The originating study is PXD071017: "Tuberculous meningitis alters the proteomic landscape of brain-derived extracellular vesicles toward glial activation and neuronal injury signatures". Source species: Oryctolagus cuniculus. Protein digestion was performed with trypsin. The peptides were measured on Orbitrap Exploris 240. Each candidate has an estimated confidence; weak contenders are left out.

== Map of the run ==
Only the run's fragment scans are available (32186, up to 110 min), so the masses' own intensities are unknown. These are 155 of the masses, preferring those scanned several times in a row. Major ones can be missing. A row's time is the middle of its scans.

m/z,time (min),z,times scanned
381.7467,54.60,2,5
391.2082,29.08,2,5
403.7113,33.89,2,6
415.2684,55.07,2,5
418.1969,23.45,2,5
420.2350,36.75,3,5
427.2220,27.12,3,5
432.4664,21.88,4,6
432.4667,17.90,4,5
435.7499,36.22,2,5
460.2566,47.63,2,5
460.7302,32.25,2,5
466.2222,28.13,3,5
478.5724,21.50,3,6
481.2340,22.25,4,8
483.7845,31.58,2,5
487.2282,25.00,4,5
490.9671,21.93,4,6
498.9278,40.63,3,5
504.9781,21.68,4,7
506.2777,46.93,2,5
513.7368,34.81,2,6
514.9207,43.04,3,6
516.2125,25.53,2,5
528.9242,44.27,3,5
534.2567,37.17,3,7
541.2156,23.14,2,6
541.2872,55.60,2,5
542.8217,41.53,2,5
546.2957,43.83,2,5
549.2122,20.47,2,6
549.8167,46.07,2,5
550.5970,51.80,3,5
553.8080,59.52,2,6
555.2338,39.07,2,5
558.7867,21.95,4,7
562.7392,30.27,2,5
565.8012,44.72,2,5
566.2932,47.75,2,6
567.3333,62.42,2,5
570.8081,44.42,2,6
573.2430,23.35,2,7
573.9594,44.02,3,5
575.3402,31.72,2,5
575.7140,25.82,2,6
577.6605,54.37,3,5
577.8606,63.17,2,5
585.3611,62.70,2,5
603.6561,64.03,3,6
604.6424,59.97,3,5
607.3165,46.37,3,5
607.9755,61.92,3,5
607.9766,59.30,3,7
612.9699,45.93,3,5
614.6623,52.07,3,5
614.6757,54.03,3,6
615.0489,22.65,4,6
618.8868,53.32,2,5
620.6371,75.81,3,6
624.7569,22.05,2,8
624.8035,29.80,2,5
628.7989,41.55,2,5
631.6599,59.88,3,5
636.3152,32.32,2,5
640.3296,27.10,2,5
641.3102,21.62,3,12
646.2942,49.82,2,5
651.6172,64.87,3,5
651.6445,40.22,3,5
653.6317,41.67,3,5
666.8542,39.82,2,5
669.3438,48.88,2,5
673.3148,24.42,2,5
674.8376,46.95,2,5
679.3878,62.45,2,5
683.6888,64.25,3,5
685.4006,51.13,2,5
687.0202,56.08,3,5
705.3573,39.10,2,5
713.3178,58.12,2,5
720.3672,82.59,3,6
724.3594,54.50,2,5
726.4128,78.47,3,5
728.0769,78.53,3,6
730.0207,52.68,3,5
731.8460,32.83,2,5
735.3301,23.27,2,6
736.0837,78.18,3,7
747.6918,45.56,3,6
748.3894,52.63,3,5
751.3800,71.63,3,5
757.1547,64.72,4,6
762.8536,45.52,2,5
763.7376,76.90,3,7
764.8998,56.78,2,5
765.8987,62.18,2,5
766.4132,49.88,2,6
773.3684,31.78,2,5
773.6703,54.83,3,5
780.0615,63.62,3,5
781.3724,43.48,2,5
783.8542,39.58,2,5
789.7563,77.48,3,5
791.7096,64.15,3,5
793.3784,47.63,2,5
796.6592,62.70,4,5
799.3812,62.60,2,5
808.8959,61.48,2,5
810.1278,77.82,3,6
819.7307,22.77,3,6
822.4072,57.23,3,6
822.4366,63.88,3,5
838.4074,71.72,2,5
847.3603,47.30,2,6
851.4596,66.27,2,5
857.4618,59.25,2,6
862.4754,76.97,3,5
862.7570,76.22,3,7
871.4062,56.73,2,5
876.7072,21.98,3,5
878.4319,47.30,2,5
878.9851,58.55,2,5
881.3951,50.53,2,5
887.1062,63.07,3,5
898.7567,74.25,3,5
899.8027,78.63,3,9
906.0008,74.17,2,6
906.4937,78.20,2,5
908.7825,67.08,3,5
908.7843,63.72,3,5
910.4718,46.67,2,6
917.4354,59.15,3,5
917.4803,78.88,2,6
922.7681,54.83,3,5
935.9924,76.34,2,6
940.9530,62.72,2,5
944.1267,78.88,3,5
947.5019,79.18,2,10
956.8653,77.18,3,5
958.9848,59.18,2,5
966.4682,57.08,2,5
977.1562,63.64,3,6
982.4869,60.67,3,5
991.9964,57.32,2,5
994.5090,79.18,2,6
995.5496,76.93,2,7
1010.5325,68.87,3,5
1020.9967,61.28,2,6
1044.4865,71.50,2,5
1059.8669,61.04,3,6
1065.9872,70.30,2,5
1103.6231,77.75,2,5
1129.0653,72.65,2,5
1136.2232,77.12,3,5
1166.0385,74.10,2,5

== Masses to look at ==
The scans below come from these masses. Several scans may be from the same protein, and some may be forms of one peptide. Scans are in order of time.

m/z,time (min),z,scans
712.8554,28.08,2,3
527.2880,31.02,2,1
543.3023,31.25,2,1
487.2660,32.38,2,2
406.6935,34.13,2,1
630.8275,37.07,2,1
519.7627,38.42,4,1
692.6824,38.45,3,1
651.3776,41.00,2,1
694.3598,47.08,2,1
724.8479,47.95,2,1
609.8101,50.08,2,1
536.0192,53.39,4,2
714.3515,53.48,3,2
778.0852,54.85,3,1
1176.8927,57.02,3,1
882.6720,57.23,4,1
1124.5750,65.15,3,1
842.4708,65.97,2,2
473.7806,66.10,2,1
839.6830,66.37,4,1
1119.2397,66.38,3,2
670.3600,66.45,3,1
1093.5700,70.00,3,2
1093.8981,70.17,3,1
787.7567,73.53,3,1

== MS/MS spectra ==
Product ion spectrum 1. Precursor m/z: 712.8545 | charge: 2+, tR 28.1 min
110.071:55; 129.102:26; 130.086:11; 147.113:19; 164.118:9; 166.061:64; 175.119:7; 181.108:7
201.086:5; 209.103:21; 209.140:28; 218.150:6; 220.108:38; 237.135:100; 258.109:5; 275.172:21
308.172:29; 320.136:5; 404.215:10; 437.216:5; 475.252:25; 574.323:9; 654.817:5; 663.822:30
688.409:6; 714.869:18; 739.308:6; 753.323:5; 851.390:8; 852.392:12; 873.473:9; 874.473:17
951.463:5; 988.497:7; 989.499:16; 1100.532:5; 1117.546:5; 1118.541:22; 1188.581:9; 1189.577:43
Labelled peaks: -
Best hit: no confident match

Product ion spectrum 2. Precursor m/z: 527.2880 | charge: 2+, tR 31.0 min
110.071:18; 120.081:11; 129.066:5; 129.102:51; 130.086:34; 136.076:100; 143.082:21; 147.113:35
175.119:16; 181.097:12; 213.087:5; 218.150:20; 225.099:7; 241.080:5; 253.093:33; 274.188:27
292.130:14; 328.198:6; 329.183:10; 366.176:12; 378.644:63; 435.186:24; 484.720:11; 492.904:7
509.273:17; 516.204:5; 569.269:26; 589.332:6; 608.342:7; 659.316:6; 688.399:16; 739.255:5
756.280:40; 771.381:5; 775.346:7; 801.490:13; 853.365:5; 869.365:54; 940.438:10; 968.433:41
Labelled peaks:
Imm-H	110.071
y(1)	175.119
a(2)	225.099
b(2)	253.093
y(2)	274.188
b(3)	366.176
y(5)	589.332
y(6)	688.399
y(7)	801.490
Best hit: DHLVVTDVR 99%

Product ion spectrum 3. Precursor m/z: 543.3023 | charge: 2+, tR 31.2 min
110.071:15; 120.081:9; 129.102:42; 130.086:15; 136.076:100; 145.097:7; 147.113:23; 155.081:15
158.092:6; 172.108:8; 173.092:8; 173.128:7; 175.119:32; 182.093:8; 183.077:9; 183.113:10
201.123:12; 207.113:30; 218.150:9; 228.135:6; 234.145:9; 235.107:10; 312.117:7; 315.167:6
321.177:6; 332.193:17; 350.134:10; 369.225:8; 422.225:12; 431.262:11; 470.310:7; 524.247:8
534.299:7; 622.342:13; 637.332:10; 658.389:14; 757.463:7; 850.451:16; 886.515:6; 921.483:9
Labelled peaks:
y(1)-H2O	129.102
y(1)-NH3	130.086
y(1)	147.113
a(2)	172.108
b(2)-H2O	182.093
b(2)-NH3	183.077
y(2)-NH3	201.123
y(2)	218.150
b(3)-NH3	312.117
y(3)-NH3	315.167
y(3)	332.193
y(4)	431.262
b(5)-H2O	524.247
p-H2O^2	534.299
b(6)-H2O	637.332
y(6)	658.389
y(7)	757.463
b(8)-H2O	850.451
b(9)-H2O	921.483
Best hit: QAEVNLVNAK 99%

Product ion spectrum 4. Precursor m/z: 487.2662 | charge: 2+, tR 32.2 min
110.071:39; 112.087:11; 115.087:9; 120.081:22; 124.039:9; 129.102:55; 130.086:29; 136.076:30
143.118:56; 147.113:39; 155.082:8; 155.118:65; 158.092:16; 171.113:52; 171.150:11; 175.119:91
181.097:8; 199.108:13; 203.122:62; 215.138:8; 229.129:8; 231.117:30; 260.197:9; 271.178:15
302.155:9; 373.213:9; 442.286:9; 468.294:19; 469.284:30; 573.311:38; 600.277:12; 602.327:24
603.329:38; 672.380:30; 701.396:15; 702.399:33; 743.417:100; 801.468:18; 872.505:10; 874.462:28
Labelled peaks:
Imm-R-NH3	112.087
y(1)-NH3	158.092
y(1)	175.119
a(2)	203.122
b(2)	231.117
b(3)	302.155
y(5)	573.311
y(6)	672.380
y(7)	743.417
y(8)	874.462
Best hit: VMAVNNIGR 99%

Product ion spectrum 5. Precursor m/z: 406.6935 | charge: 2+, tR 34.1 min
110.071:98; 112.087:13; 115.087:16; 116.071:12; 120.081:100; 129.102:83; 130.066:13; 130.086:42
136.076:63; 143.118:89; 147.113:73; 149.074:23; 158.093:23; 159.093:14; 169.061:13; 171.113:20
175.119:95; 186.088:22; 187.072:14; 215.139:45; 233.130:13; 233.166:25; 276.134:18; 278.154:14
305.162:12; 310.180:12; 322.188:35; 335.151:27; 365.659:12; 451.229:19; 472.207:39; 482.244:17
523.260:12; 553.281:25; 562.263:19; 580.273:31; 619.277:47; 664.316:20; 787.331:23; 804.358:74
Labelled peaks:
Imm-F	120.081
y(1)-H2O	129.102
y(1)-NH3	130.086
y(1)	147.113
internal AFG	276.134
y(2)	278.154
y(4)	482.244
y(5)	553.281
y(6)-NH3	664.316
Best hit: MQAFGMK 98%

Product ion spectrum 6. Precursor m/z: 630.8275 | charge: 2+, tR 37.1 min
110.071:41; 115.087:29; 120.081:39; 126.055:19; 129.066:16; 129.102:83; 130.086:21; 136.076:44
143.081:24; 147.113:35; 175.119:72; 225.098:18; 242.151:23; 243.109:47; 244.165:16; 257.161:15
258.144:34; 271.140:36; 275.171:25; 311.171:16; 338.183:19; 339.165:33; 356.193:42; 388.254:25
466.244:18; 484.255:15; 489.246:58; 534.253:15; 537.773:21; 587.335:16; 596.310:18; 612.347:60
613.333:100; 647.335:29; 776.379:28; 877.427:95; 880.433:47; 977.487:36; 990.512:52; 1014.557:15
Labelled peaks:
a(2)	115.087
b(2)	143.081
y(1)	175.119
b(3)	271.140
y(4)	534.253
b(6)-H2O	596.310
y(5)	647.335
y(6)	776.379
y(7)	877.427
y(8)	990.512
Best hit: AAQITELETER 99%

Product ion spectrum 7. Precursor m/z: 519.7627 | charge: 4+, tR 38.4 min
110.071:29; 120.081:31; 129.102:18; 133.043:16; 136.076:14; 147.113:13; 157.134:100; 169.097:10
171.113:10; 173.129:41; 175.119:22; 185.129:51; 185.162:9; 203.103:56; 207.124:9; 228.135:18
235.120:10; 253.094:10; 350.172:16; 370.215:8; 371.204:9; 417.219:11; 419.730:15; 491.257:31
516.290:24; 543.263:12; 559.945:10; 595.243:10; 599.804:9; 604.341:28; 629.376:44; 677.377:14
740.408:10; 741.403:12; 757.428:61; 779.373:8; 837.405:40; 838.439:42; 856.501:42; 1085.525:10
Labelled peaks:
Imm-H	110.071
Imm-C(cam)	133.043
a(2)	157.134
internal LG	171.113
y(1)	175.119
b(2)	185.129
internal PH-CO	207.124
internal PH	235.120
internal DH	253.094
y(7)^2	371.204
y(8)^2	419.730
y(5)	491.257
y(10)^2	543.263
y(15)^3	559.945
y(11)^2	599.804
y(6)	604.341
y(7)	741.403
b(7)	779.373
y(10)	1085.525
Best hit: ALVDHENVISC(+57.02)PHLGASTR 99%

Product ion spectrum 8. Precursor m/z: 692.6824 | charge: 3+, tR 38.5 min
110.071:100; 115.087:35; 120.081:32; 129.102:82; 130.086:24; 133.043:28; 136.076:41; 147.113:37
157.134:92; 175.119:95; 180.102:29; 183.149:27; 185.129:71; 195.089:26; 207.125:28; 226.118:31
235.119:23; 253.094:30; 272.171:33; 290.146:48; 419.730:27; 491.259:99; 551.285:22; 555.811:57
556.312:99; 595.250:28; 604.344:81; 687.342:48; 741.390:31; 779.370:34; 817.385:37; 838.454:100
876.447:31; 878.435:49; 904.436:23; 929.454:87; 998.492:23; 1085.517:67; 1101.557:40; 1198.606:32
The same neutral mass as scan 7, in a different charge state and at about the same time. Shared peaks include that scan's b(2), b(7), y(1), y(5), y(6), y(8)^2 and y(10).
Labelled peaks:
Imm-H	110.071
Imm-C(cam)	133.043
a(2)	157.134
y(1)	175.119
b(2)	185.129
internal PH-CO	207.125
internal PH	235.119
internal DH	253.094
y(8)^2	419.730
y(5)	491.259
y(6)	604.344
b(7)	779.370
y(8)	838.454
b(8)	878.435
y(9)	998.492
y(10)	1085.517
y(11)	1198.606
Best hit: ALVDHENVISC(+57.02)PHLGASTR 99%

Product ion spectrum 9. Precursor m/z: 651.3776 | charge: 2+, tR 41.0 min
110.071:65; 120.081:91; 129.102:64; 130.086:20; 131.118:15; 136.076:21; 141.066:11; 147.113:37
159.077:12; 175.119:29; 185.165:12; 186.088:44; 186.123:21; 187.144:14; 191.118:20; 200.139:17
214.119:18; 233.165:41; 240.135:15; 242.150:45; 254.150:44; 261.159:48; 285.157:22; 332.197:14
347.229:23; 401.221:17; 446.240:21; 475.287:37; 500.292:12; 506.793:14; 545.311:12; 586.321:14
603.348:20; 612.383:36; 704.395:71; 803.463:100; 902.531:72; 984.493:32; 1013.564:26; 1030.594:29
Labelled peaks:
y(1)-H2O	129.102
y(1)-NH3	130.086
b(2)-H2O	141.066
y(1)	147.113
b(2)	159.077
internal QG	186.088
internal IQ	242.150
b(3)-H2O	254.150
y(3)	347.229
y(5)	475.287
y(10)-H2O^2	506.793
y(6)-NH3	586.321
y(6)	603.348
y(7)	704.395
y(8)	803.463
y(9)	902.531
y(10)-NH3	1013.564
y(10)	1030.594
Best hit: GTIQVVTQGASLK 99%

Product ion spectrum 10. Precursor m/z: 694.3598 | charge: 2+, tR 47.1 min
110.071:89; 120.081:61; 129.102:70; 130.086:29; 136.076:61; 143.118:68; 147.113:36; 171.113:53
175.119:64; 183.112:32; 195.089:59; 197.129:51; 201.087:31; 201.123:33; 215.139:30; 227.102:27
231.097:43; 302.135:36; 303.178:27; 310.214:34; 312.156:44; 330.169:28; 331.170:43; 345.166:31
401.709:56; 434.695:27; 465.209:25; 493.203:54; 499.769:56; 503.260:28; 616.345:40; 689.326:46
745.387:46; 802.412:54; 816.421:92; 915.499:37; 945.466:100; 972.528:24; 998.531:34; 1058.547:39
Labelled peaks:
y(1)	175.119
b(2)-H2O	183.112
b(2)	201.123
y(2)	303.178
b(3)-H2O	312.156
b(3)	330.169
y(4)	503.260
y(5)	616.345
y(6)	745.387
y(7)	816.421
y(8)	945.466
y(9)	1058.547
Best hit: LSELEAELAEQR 99%

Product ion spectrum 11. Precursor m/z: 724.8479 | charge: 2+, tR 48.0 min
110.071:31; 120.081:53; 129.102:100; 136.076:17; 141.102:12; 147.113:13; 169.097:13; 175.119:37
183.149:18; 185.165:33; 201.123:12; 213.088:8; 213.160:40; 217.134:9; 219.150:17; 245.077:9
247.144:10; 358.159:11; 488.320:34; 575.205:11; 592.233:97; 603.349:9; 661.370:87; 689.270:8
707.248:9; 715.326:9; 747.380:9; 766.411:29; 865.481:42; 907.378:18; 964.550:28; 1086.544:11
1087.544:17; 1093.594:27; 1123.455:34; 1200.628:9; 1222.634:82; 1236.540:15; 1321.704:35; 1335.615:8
Labelled peaks:
y(1)	175.119
a(2)	185.165
b(2)	213.160
y(4)-NH3	575.205
y(4)	592.233
y(7)	907.378
y(9)	1123.455
y(10)	1236.540
Best hit: VLISESLDPC(+57.02)C(+57.02)R 99%
Another precursor seems to contribute: KVEEVVYDLSIR, 2+, precursor 725.40. Ions: y(4) 488.320, y(5) 603.349, y(6) 766.411, y(7) 865.481, y(8) 964.550, y(9) 1093.594, y(10) 1222.634, y(11) 1321.704

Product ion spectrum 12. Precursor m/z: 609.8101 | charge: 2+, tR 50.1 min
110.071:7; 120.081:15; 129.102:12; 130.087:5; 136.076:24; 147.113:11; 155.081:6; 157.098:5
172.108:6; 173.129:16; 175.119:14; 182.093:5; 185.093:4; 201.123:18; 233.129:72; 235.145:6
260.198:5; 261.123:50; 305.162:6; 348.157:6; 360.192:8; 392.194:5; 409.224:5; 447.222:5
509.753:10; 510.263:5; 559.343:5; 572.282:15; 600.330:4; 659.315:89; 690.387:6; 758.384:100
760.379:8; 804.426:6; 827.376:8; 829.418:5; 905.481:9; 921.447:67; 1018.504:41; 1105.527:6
Labelled peaks:
Imm-F	120.081
Imm-Y	136.076
internal SP-CO	157.098
a(2)	173.129
y(1)	175.119
internal SP	185.093
b(2)	201.123
internal PY-CO	233.129
internal PY	261.123
y(2)-NH3	305.162
internal SPY	348.157
internal PYV	360.192
y(3)-NH3	392.194
y(3)	409.224
internal SPYV	447.222
y(8)^2	509.753
y(4)	572.282
y(5)	659.315
y(6)	758.384
y(7)	921.447
y(8)	1018.504
y(9)	1105.527
Best hit: LSPYVSYSFR 99%
Another precursor seems to contribute: QALTNMGEILK, 2+, precursor 609.33. Ions: y(1) 147.113, y(2) 260.198, y(5) 559.343, y(6) 690.387, y(7) 804.426, y(8) 905.481

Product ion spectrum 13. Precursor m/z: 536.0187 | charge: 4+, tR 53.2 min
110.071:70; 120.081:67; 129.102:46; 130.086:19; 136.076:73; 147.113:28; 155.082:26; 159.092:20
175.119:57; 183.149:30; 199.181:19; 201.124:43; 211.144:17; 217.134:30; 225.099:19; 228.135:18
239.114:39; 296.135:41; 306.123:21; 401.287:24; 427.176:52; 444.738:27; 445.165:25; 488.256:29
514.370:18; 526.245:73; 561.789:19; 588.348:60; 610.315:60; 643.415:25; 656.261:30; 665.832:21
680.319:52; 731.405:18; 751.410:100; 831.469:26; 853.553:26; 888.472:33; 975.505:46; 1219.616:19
Labelled peaks:
Imm-H	110.071
Imm-F	120.081
Imm-Y	136.076
internal PG	155.082
y(1)	175.119
internal SL	201.124
internal SH	225.099
internal LN	228.135
b(2)	239.114
b(3)	296.135
b(4)	427.176
y(7)^2	444.738
y(8)^2	488.256
b(5)	526.245
y(9)^2	561.789
y(5)	588.348
y(10)^2	610.315
y(11)-H2O^2	665.832
b(7)	680.319
y(6)	751.410
y(7)	888.472
y(8)	975.505
y(10)	1219.616
Best hit: THGMVPGLEPFSHYSLNVR 99%

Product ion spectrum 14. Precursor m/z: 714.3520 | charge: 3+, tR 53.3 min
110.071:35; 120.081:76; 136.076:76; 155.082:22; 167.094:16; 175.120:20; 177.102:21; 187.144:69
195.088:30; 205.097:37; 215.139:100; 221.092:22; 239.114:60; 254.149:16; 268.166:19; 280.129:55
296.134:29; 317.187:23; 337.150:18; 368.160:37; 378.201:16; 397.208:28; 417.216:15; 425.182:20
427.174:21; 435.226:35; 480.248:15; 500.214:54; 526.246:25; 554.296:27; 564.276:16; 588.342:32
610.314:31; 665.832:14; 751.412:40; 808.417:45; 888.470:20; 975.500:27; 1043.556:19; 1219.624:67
Same neutral mass as scan 13, in a different charge state and at about the same time. The peaks in common include that scan's b(5), y(1), y(5), y(6), y(7), y(8), y(10) and y(10)^2.
Labelled peaks:
Imm-H	110.071
Imm-F	120.081
Imm-Y	136.076
internal PG	155.082
internal HG-CO	167.094
y(1)	175.120
internal HG	195.088
b(2)	239.114
internal VPG	254.149
internal PGL	268.166
b(3)	296.134
b(8)^2	397.208
b(4)	427.174
b(5)	526.246
y(5)	588.342
y(10)^2	610.314
y(11)-H2O^2	665.832
y(6)	751.412
y(14)^2	808.417
y(7)	888.470
y(8)	975.500
y(10)	1219.624
Best hit: THGMVPGLEPFSHYSLNVR 90%

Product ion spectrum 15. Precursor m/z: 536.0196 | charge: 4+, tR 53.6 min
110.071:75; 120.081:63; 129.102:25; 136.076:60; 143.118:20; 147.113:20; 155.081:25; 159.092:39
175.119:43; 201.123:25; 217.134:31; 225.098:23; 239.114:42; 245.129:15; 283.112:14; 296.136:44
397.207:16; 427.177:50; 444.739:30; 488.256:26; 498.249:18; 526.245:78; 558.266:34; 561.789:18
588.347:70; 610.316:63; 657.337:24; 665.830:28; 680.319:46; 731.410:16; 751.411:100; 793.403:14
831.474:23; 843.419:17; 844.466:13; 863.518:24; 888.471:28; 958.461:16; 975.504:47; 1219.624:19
Same precursor as scan 13 and at about the same time. Recurring here: that scan's y(6), y(7), y(7)^2, y(8), y(8)^2, y(9)^2, y(10) and y(10)^2.
Labelled peaks:
Imm-H	110.071
Imm-F	120.081
Imm-Y	136.076
internal PG	155.081
y(1)	175.119
internal SL	201.123
internal PF-CO	217.134
internal SH	225.098
b(2)	239.114
internal PF	245.129
b(3)	296.136
b(8)^2	397.207
b(4)	427.177
y(7)^2	444.739
y(8)^2	488.256
a(5)	498.249
b(5)	526.245
y(9)^2	561.789
y(5)	588.347
y(10)^2	610.316
y(11)-H2O^2	665.830
b(7)	680.319
y(6)	751.411
b(8)	793.403
y(7)	888.471
y(8)	975.504
y(10)	1219.624
Best hit: THGMVPGLEPFSHYSLNVR 99%

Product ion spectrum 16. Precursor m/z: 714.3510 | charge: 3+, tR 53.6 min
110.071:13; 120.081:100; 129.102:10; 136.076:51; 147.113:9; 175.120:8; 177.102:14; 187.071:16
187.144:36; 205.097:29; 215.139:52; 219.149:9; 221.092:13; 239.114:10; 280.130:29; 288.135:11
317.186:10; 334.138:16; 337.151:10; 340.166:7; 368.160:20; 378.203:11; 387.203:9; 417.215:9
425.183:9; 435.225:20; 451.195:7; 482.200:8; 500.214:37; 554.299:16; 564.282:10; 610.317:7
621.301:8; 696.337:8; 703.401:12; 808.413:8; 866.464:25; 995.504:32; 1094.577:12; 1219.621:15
Same precursor as scan 14 and at about the same time. Shared peaks include that scan's b(2), y(1), y(10), y(10)^2 and y(14)^2.
Labelled peaks:
Imm-H	110.071
Imm-F	120.081
Imm-Y	136.076
y(1)	175.120
b(2)	239.114
y(10)^2	610.317
y(14)^2	808.413
y(10)	1219.621
Best hit: THGMVPGLEPFSHYSLNVR 60% or anything else 40%

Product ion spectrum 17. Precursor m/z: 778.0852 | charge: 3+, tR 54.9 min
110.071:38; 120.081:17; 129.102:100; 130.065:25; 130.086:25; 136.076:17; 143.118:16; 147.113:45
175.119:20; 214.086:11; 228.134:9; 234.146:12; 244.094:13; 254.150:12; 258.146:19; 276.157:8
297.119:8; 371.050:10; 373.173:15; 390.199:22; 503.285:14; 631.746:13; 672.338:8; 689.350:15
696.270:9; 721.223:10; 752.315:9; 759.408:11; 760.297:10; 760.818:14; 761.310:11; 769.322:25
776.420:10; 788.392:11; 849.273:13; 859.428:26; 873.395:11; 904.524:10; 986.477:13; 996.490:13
Labelled peaks:
y(1)-H2O	129.102
y(1)-NH3	130.086
y(1)	147.113
y(2)	234.146
y(7)	776.420
b(7)	873.395
y(8)	904.524
b(8)	986.477
Best hit: KTEEQQELLESLKQELATSK 90%

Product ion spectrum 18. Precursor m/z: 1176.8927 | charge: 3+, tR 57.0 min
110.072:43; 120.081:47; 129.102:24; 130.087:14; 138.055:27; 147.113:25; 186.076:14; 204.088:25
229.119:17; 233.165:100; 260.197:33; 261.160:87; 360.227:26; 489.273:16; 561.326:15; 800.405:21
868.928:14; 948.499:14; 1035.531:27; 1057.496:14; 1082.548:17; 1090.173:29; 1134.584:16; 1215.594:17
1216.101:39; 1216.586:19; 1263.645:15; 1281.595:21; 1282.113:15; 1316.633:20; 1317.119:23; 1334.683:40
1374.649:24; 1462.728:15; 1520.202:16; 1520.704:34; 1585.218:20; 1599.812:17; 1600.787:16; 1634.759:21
Labelled peaks:
Imm-H	110.072
Imm-F	120.081
y(1)-H2O	129.102
y(1)-NH3	130.087
y(1)	147.113
internal VE	229.119
a(2)	233.165
y(2)	260.197
b(2)	261.160
b(3)	360.227
b(4)	489.273
y(5)	561.326
y(15)^2	800.405
y(16)^2	868.928
y(9)	948.499
y(10)	1035.531
y(20)^2	1082.548
y(11)	1134.584
y(22)^2	1215.594
y(22)^2 iso1	1216.101
y(12)	1263.645
b(22)-H2O^2	1281.595
y(24)^2	1316.633
y(13)	1334.683
y(14)	1462.728
y(27)^2	1520.202
y(27)^2 iso1	1520.704
y(15)	1599.812
b(29)^2	1634.759
Best hit: FIVEYEDAMHEAGLWHHQAEVSGTQTTAELK selected as M+1 99%

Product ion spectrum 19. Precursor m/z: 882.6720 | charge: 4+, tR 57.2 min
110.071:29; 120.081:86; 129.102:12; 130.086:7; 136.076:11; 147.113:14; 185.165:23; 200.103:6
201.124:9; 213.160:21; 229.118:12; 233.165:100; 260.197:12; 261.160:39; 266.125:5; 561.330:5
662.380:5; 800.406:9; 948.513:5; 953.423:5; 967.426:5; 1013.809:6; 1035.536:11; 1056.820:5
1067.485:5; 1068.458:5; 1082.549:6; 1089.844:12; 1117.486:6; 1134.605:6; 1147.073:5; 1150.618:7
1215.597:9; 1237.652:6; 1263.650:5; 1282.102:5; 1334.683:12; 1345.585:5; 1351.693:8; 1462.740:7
Labelled peaks:
Imm-H	110.071
Imm-F	120.081
y(1)-H2O	129.102
y(1)-NH3	130.086
Imm-Y	136.076
y(1)	147.113
internal IV-CO	185.165
internal QA	200.103
internal VE-CO	201.124
internal IV	213.160
internal VE	229.118
a(2)	233.165
y(2)	260.197
b(2)	261.160
internal HQ	266.125
y(5)	561.330
y(6)	662.380
y(15)^2	800.406
y(9)	948.513
y(27)^3	1013.809
y(10)	1035.536
y(28)^3	1056.820
y(20)^2	1082.549
y(29)^3	1089.844
y(11)	1134.605
y(21)^2	1147.073
y(22)^2	1215.597
y(12)	1263.650
y(13)	1334.683
y(14)	1462.740
Best hit: FIVEYEDAMHEAGLWHHQAEVSGTQTTAELK 99%

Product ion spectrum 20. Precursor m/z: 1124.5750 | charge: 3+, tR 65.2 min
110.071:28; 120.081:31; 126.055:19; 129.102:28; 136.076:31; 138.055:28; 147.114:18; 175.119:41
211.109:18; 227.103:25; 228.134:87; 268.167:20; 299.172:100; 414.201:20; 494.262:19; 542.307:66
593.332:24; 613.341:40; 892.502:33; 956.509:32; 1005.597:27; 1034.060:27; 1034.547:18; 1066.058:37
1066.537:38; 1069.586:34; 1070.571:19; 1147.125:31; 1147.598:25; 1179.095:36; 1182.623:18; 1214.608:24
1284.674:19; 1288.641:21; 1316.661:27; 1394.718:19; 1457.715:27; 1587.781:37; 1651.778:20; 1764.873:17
Labelled peaks:
Imm-H	110.071
Imm-F	120.081
y(1)	175.119
b(2)-NH3	211.109
internal PE	227.103
b(2)	228.134
internal PAV	268.167
b(3)	299.172
internal ALND	414.201
internal PEPAV	494.262
y(5)	542.307
internal PEPAVV	593.332
y(6)	613.341
y(9)-CH4SO	892.502
y(9)	956.509
y(21)-CH4SO^2	1034.060
y(21)^2	1066.058
y(10)	1069.586
y(23)^2	1179.095
y(24)-CH4SO^2	1182.623
y(24)^2	1214.608
y(26)-CH4SO^2	1284.674
y(26)^2	1316.661
y(14)	1457.715
y(16)-CH4SO	1587.781
y(16)	1651.778
y(17)	1764.873
Best hit: VQALNDVGFAPEPAVVLGHSGEDLPM(+15.99)VAPGNVR 90%

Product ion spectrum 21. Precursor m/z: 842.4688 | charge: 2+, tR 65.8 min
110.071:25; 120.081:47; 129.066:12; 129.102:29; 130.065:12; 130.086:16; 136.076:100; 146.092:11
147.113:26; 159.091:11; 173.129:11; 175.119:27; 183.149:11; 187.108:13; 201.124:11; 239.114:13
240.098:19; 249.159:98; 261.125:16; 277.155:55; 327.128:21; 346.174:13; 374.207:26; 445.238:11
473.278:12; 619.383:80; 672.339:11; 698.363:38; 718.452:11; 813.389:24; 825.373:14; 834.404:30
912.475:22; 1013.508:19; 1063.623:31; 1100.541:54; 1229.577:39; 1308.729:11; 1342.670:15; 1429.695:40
Labelled peaks:
Imm-F	120.081
y(1)-H2O	129.102
y(1)-NH3	130.086
Imm-Y	136.076
y(1)	147.113
internal VS	187.108
a(2)	249.159
internal PY	261.125
b(2)	277.155
internal PTF	346.174
internal PYL	374.207
internal VPYL	473.278
y(5)	619.383
y(6)	718.452
y(9)	1063.623
y(12)	1308.729
Best hit: YIVSGTPTFVPYLVK 90%

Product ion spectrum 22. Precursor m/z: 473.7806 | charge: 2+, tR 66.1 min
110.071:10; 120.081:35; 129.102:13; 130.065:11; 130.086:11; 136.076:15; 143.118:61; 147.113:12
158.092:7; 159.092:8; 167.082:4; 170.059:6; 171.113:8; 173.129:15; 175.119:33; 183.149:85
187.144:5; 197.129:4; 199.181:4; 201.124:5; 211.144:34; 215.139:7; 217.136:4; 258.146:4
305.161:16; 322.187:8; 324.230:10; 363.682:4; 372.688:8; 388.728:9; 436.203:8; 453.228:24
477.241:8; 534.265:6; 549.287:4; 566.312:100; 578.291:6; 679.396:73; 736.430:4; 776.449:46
Labelled peaks:
Imm-F	120.081
a(2)	143.118
y(1)-NH3	158.092
b(2)	171.113
y(1)	175.119
internal LP-CO	183.149
internal LP	211.144
y(2)-NH3	305.161
y(2)	322.187
internal LPL	324.230
y(6)^2	388.728
y(3)-NH3	436.203
y(3)	453.228
y(4)-NH3	549.287
y(4)	566.312
y(5)	679.396
y(6)	776.449
Best hit: GLPLLMFR 99%

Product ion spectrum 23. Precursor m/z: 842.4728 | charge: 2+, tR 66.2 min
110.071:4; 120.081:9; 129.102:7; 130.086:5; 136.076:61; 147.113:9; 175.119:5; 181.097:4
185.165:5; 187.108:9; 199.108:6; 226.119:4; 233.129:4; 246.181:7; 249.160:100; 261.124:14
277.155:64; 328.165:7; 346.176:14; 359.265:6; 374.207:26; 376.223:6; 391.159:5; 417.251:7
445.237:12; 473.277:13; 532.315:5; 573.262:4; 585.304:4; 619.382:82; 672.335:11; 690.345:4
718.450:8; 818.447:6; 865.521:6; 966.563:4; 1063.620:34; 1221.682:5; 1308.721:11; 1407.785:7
The same precursor as scan 21 and at about the same time. Shared peaks include that scan's b(2), y(1), y(5), y(6), y(9) and y(12).
Labelled peaks:
Imm-F	120.081
y(1)-H2O	129.102
y(1)-NH3	130.086
Imm-Y	136.076
y(1)	147.113
internal TP-H2O	181.097
internal VS	187.108
internal TP	199.108
internal PY-CO	233.129
y(2)	246.181
a(2)	249.160
internal PY	261.124
b(2)	277.155
internal PTF-H2O	328.165
internal PTF	346.176
y(3)	359.265
internal PYL	374.207
b(3)	376.223
internal VPYL	473.277
y(9)^2	532.315
y(5)	619.382
y(6)	718.450
y(7)	865.521
y(8)	966.563
y(9)	1063.620
y(11)	1221.682
y(12)	1308.721
y(13)	1407.785
Best hit: YIVSGTPTFVPYLVK 99%

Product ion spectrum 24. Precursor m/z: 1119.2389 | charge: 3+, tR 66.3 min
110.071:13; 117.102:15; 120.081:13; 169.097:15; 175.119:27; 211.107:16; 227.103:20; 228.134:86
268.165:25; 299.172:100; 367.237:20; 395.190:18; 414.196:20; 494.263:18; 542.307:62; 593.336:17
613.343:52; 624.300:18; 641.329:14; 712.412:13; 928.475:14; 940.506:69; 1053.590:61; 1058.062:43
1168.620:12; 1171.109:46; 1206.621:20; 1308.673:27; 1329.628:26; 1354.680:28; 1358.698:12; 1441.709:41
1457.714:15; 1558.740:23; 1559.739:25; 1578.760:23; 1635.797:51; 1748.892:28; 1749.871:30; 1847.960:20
Relative to scan 20, this peptide measures about 16.01 Da lighter. Shared peaks include that scan's b(2), b(3), y(1), y(5) and y(6). Moved by the same mass: that scan's y(9) to 940.506, y(10) to 1053.590, y(14) to 1441.709, y(16) to 1635.797, y(17) to 1748.892.
Labelled peaks:
Imm-H	110.071
Imm-F	120.081
internal AP	169.097
y(1)	175.119
b(2)-NH3	211.107
internal PE	227.103
b(2)	228.134
internal PAV	268.165
b(3)	299.172
internal PAVV	367.237
internal APEP	395.190
internal PEPAV	494.263
y(5)	542.307
y(6)	613.343
b(6)-NH3	624.300
b(6)	641.329
y(7)	712.412
y(9)	940.506
y(10)	1053.590
y(21)^2	1058.062
y(11)	1168.620
y(23)^2	1171.109
y(24)^2	1206.621
y(26)^2	1308.673
y(13)	1354.680
y(14)	1441.709
y(15)	1578.760
y(16)	1635.797
y(17)	1748.892
y(18)	1847.960
Best hit: VQALNDVGFAPEPAVVLGHSGEDLPMVAPGNVR 99%

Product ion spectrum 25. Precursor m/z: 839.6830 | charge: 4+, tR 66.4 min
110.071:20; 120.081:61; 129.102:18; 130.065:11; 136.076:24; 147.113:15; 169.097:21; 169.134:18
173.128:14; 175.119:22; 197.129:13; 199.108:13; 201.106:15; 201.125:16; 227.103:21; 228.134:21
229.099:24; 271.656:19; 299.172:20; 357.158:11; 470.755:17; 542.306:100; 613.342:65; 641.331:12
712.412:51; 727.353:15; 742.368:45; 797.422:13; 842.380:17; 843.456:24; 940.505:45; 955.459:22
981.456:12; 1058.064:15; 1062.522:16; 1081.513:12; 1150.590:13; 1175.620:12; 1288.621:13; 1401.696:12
The same neutral mass as scan 24, at another charge and at about the same time. The peaks in common include scan 24's b(3), b(6), y(1), y(5), y(6), y(7), y(9) and y(21)^2.
Labelled peaks:
Imm-H	110.071
Imm-F	120.081
internal AP	169.097
y(1)	175.119
internal PE-CO	199.108
internal PM-CO	201.106
internal PE	227.103
b(2)	228.134
internal PM	229.099
y(5)^2	271.656
b(3)	299.172
y(9)^2	470.755
y(5)	542.306
y(6)	613.342
b(6)	641.331
y(7)	712.412
b(8)	797.422
y(8)	843.456
y(9)	940.505
y(21)^2	1058.064
Best hit: VQALNDVGFAPEPAVVLGHSGEDLPMVAPGNVR 90%

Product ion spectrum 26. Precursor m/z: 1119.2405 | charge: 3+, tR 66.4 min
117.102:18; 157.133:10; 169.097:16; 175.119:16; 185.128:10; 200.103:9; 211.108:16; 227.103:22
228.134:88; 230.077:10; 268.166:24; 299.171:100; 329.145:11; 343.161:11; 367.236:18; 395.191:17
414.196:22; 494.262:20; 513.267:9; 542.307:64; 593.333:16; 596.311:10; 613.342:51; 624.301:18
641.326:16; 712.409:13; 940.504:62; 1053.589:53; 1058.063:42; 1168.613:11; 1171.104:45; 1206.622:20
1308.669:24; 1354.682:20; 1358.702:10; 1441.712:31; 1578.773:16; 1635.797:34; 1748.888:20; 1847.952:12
The same neutral mass as scan 25, at another charge and at about the same time. The peaks in common include that scan's b(3), b(6), y(1), y(5), y(6), y(7), y(9) and y(21)^2.
Labelled peaks:
internal AL-CO	157.133
internal AP	169.097
y(1)	175.119
internal AL	185.128
internal QA	200.103
b(2)-NH3	211.108
internal PE	227.103
b(2)	228.134
internal ND	230.077
internal PAV	268.166
b(3)	299.171
internal NDV	329.145
internal LND	343.161
internal PAVV	367.236
internal APEP	395.191
internal ALND	414.196
internal PEPAV	494.262
y(5)	542.307
internal PEPAVV	593.333
y(6)-NH3	596.311
y(6)	613.342
b(6)-NH3	624.301
b(6)	641.326
y(7)	712.409
y(9)	940.504
y(10)	1053.589
y(21)^2	1058.063
y(11)	1168.613
y(23)^2	1171.104
y(24)^2	1206.622
y(26)^2	1308.669
y(13)	1354.682
y(14)	1441.712
y(15)	1578.773
y(16)	1635.797
y(17)	1748.888
y(18)	1847.952
Best hit: VQALNDVGFAPEPAVVLGHSGEDLPMVAPGNVR 99%

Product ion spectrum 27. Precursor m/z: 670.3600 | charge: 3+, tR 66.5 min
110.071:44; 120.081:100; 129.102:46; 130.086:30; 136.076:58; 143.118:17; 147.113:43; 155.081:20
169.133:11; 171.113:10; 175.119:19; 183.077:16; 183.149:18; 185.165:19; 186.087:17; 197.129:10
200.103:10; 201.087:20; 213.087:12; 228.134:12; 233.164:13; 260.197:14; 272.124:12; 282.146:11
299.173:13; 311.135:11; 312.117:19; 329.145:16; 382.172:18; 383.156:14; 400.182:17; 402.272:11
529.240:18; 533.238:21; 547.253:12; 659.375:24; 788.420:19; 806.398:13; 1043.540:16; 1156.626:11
Labelled peaks:
Imm-H	110.071
Imm-F	120.081
y(1)	175.119
b(2)	186.087
b(3)-NH3	282.146
b(3)	299.173
y(9)	1043.540
y(10)	1156.626
Best hit: QGIPLC(+57.02)ALINQHFSALAR 90%

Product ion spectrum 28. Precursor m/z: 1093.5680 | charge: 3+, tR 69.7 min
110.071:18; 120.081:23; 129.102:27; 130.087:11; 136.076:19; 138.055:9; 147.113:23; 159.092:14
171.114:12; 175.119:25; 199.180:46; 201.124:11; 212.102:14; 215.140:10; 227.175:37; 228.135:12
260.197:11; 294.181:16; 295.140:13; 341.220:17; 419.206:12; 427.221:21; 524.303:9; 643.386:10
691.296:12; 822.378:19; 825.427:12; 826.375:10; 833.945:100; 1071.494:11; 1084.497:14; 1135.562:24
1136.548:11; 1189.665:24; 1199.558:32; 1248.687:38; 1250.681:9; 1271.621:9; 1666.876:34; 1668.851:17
Labelled peaks:
Imm-H	110.071
y(1)-H2O	129.102
y(1)-NH3	130.087
Imm-Y	136.076
y(1)	147.113
Imm-W	159.092
internal GI	171.114
a(2)	199.180
internal SL	201.124
internal NP	212.102
internal TL	215.140
b(2)	227.175
internal IN	228.135
y(2)	260.197
b(3)	341.220
internal PPSH	419.206
internal PTLD	427.221
y(4)	524.303
y(15)-NH3^2	825.427
y(15)^2	833.945
y(11)	1248.687
y(15)	1666.876
Best hit: IINPTLDSLTLEWDPPSHPNGILTEYTLK selected as M+1 85% or anything else 15%

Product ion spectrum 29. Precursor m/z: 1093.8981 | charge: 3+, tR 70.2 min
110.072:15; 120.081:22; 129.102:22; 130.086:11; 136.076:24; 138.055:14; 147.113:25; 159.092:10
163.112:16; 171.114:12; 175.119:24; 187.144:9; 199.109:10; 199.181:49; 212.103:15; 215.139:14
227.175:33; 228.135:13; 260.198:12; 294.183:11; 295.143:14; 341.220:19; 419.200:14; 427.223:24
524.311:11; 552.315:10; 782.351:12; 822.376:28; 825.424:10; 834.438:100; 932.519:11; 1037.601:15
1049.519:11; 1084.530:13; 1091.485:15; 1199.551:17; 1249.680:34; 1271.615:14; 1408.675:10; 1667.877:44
Labelled peaks:
Imm-H	110.072
y(1)-H2O	129.102
y(1)-NH3	130.086
Imm-Y	136.076
y(1)	147.113
Imm-W	159.092
internal GI	171.114
internal TL-CO	187.144
internal PT	199.109
a(2)	199.181
internal NP	212.103
internal TL	215.139
b(2)	227.175
internal IN	228.135
y(2)	260.198
b(3)	341.220
internal PTLD	427.223
y(4)	524.311
y(15)-H2O^2	825.424
y(15)^2	834.438
y(9)	1037.601
y(18)^2	1049.519
y(11)	1249.680
y(15)	1667.877
Best hit: IINPTLDSLTLEWDPPSHPN(+0.98)GILTEYTLK selected as M+1 90%

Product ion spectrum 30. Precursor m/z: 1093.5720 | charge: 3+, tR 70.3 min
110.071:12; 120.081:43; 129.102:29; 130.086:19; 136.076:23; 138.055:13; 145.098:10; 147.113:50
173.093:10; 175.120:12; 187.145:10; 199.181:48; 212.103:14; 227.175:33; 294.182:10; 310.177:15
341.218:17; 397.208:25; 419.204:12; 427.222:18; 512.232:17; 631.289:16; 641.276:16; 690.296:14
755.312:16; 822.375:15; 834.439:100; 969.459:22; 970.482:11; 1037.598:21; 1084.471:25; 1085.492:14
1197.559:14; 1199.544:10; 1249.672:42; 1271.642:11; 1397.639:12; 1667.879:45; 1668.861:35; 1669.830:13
Labelled peaks:
Imm-H	110.071
y(1)-H2O	129.102
y(1)-NH3	130.086
Imm-Y	136.076
y(1)	147.113
a(2)	199.181
internal NP	212.103
b(2)	227.175
b(3)	341.218
internal PPSH	419.204
internal PTLD	427.222
internal PPSHPN(+0.98)	631.289
y(15)^2	834.439
y(9)	1037.598
y(11)	1249.672
y(15)	1667.879
Best hit: IINPTLDSLTLEWDPPSHPN(+0.98)GILTEYTLK 55% or anything else 45%

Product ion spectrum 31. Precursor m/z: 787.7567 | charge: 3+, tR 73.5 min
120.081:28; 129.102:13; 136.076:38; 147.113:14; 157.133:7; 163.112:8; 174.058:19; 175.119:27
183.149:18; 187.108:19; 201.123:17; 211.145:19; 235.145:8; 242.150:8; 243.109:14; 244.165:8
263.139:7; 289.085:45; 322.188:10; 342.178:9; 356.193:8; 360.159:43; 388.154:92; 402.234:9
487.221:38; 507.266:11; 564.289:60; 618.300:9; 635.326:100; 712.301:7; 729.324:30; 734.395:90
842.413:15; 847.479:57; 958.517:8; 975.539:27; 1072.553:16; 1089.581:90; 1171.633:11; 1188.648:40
Labelled peaks:
y(1)-H2O	129.102
Imm-Y	136.076
y(1)	147.113
a(2)	157.133
Best hit: LAPLIQVILDC(+57.02)SHLYDYTVK 60% or anything else 40%

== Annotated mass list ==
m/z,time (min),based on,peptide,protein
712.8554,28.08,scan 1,not assigned,-
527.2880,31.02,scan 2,DHLVVTDVR,NRCAM
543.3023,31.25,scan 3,QAEVNLVNAK,PHGDH
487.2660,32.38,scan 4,VMAVNNIGR,NRCAM
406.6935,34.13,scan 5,MQAFGMK,PHGDH
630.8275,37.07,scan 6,AAQITELETER,HIP1
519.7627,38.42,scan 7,ALVDHENVISC(+57.02)PHLGASTR,PHGDH
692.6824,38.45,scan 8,ALVDHENVISC(+57.02)PHLGASTR,PHGDH
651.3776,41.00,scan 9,GTIQVVTQGASLK,PHGDH
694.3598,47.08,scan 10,LSELEAELAEQR,HIP1
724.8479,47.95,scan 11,VLISESLDPC(+57.02)C(+57.02)R,PHGDH
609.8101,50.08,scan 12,LSPYVSYSFR,NRCAM
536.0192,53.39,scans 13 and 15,THGMVPGLEPFSHYSLNVR,NRCAM
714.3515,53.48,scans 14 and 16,THGMVPGLEPFSHYSLNVR,NRCAM
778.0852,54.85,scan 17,KTEEQQELLESLKQELATSK,HIP1
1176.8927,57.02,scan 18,FIVEYEDAMHEAGLWHHQAEVSGTQTTAELK selected as M+1,NRCAM
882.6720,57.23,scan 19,FIVEYEDAMHEAGLWHHQAEVSGTQTTAELK,NRCAM
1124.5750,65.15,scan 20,VQALNDVGFAPEPAVVLGHSGEDLPM(+15.99)VAPGNVR,NRCAM
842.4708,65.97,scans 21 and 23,YIVSGTPTFVPYLVK,NRCAM
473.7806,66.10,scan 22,GLPLLMFR,PHGDH
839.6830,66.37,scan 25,VQALNDVGFAPEPAVVLGHSGEDLPMVAPGNVR,NRCAM
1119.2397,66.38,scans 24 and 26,VQALNDVGFAPEPAVVLGHSGEDLPMVAPGNVR,NRCAM
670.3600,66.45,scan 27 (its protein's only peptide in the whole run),QGIPLC(+57.02)ALINQHFSALAR,PDCL3 (rests on one peptide)
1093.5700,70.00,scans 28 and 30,IINPTLDSLTLEWDPPSHPNGILTEYTLK selected as M+1,NRCAM
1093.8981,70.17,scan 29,IINPTLDSLTLEWDPPSHPN(+0.98)GILTEYTLK selected as M+1,NRCAM
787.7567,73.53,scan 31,LAPLIQVILDC(+57.02)SHLYDYTVK (uncertain),"HIP1, if the peptide is right"

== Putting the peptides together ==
- Scans 2, 4, 12, 13, 14, 15, 18, 19, 20, 21, 23, 24, 25, 26, 28 and 29: 8 peptides of Neuronal cell adhesion molecule (NRCAM, A0A5F9DCZ1). These scans cover residues 599-607, 680-729, 806-853, 911-929 and 960-988 of its 1305 residues. Scans 16 and 30 may belong here too.
- Scans 3, 5, 7, 8, 9, 11 and 22: 6 peptides of D-3-phosphoglycerate dehydrogenase (PHGDH, G1SPL1). These scans cover residues 49-60, 204-210, 311-329, 392-404, 425-434 and 502-509 of its 573 residues.
- Scans 6, 10 and 17: 3 peptides of Huntingtin-interacting protein 1 (HIP1, A0A5F9C7A3). These scans cover residues 460-471, 578-597 and 618-628 of its 1088 residues. Scan 31 may belong here too.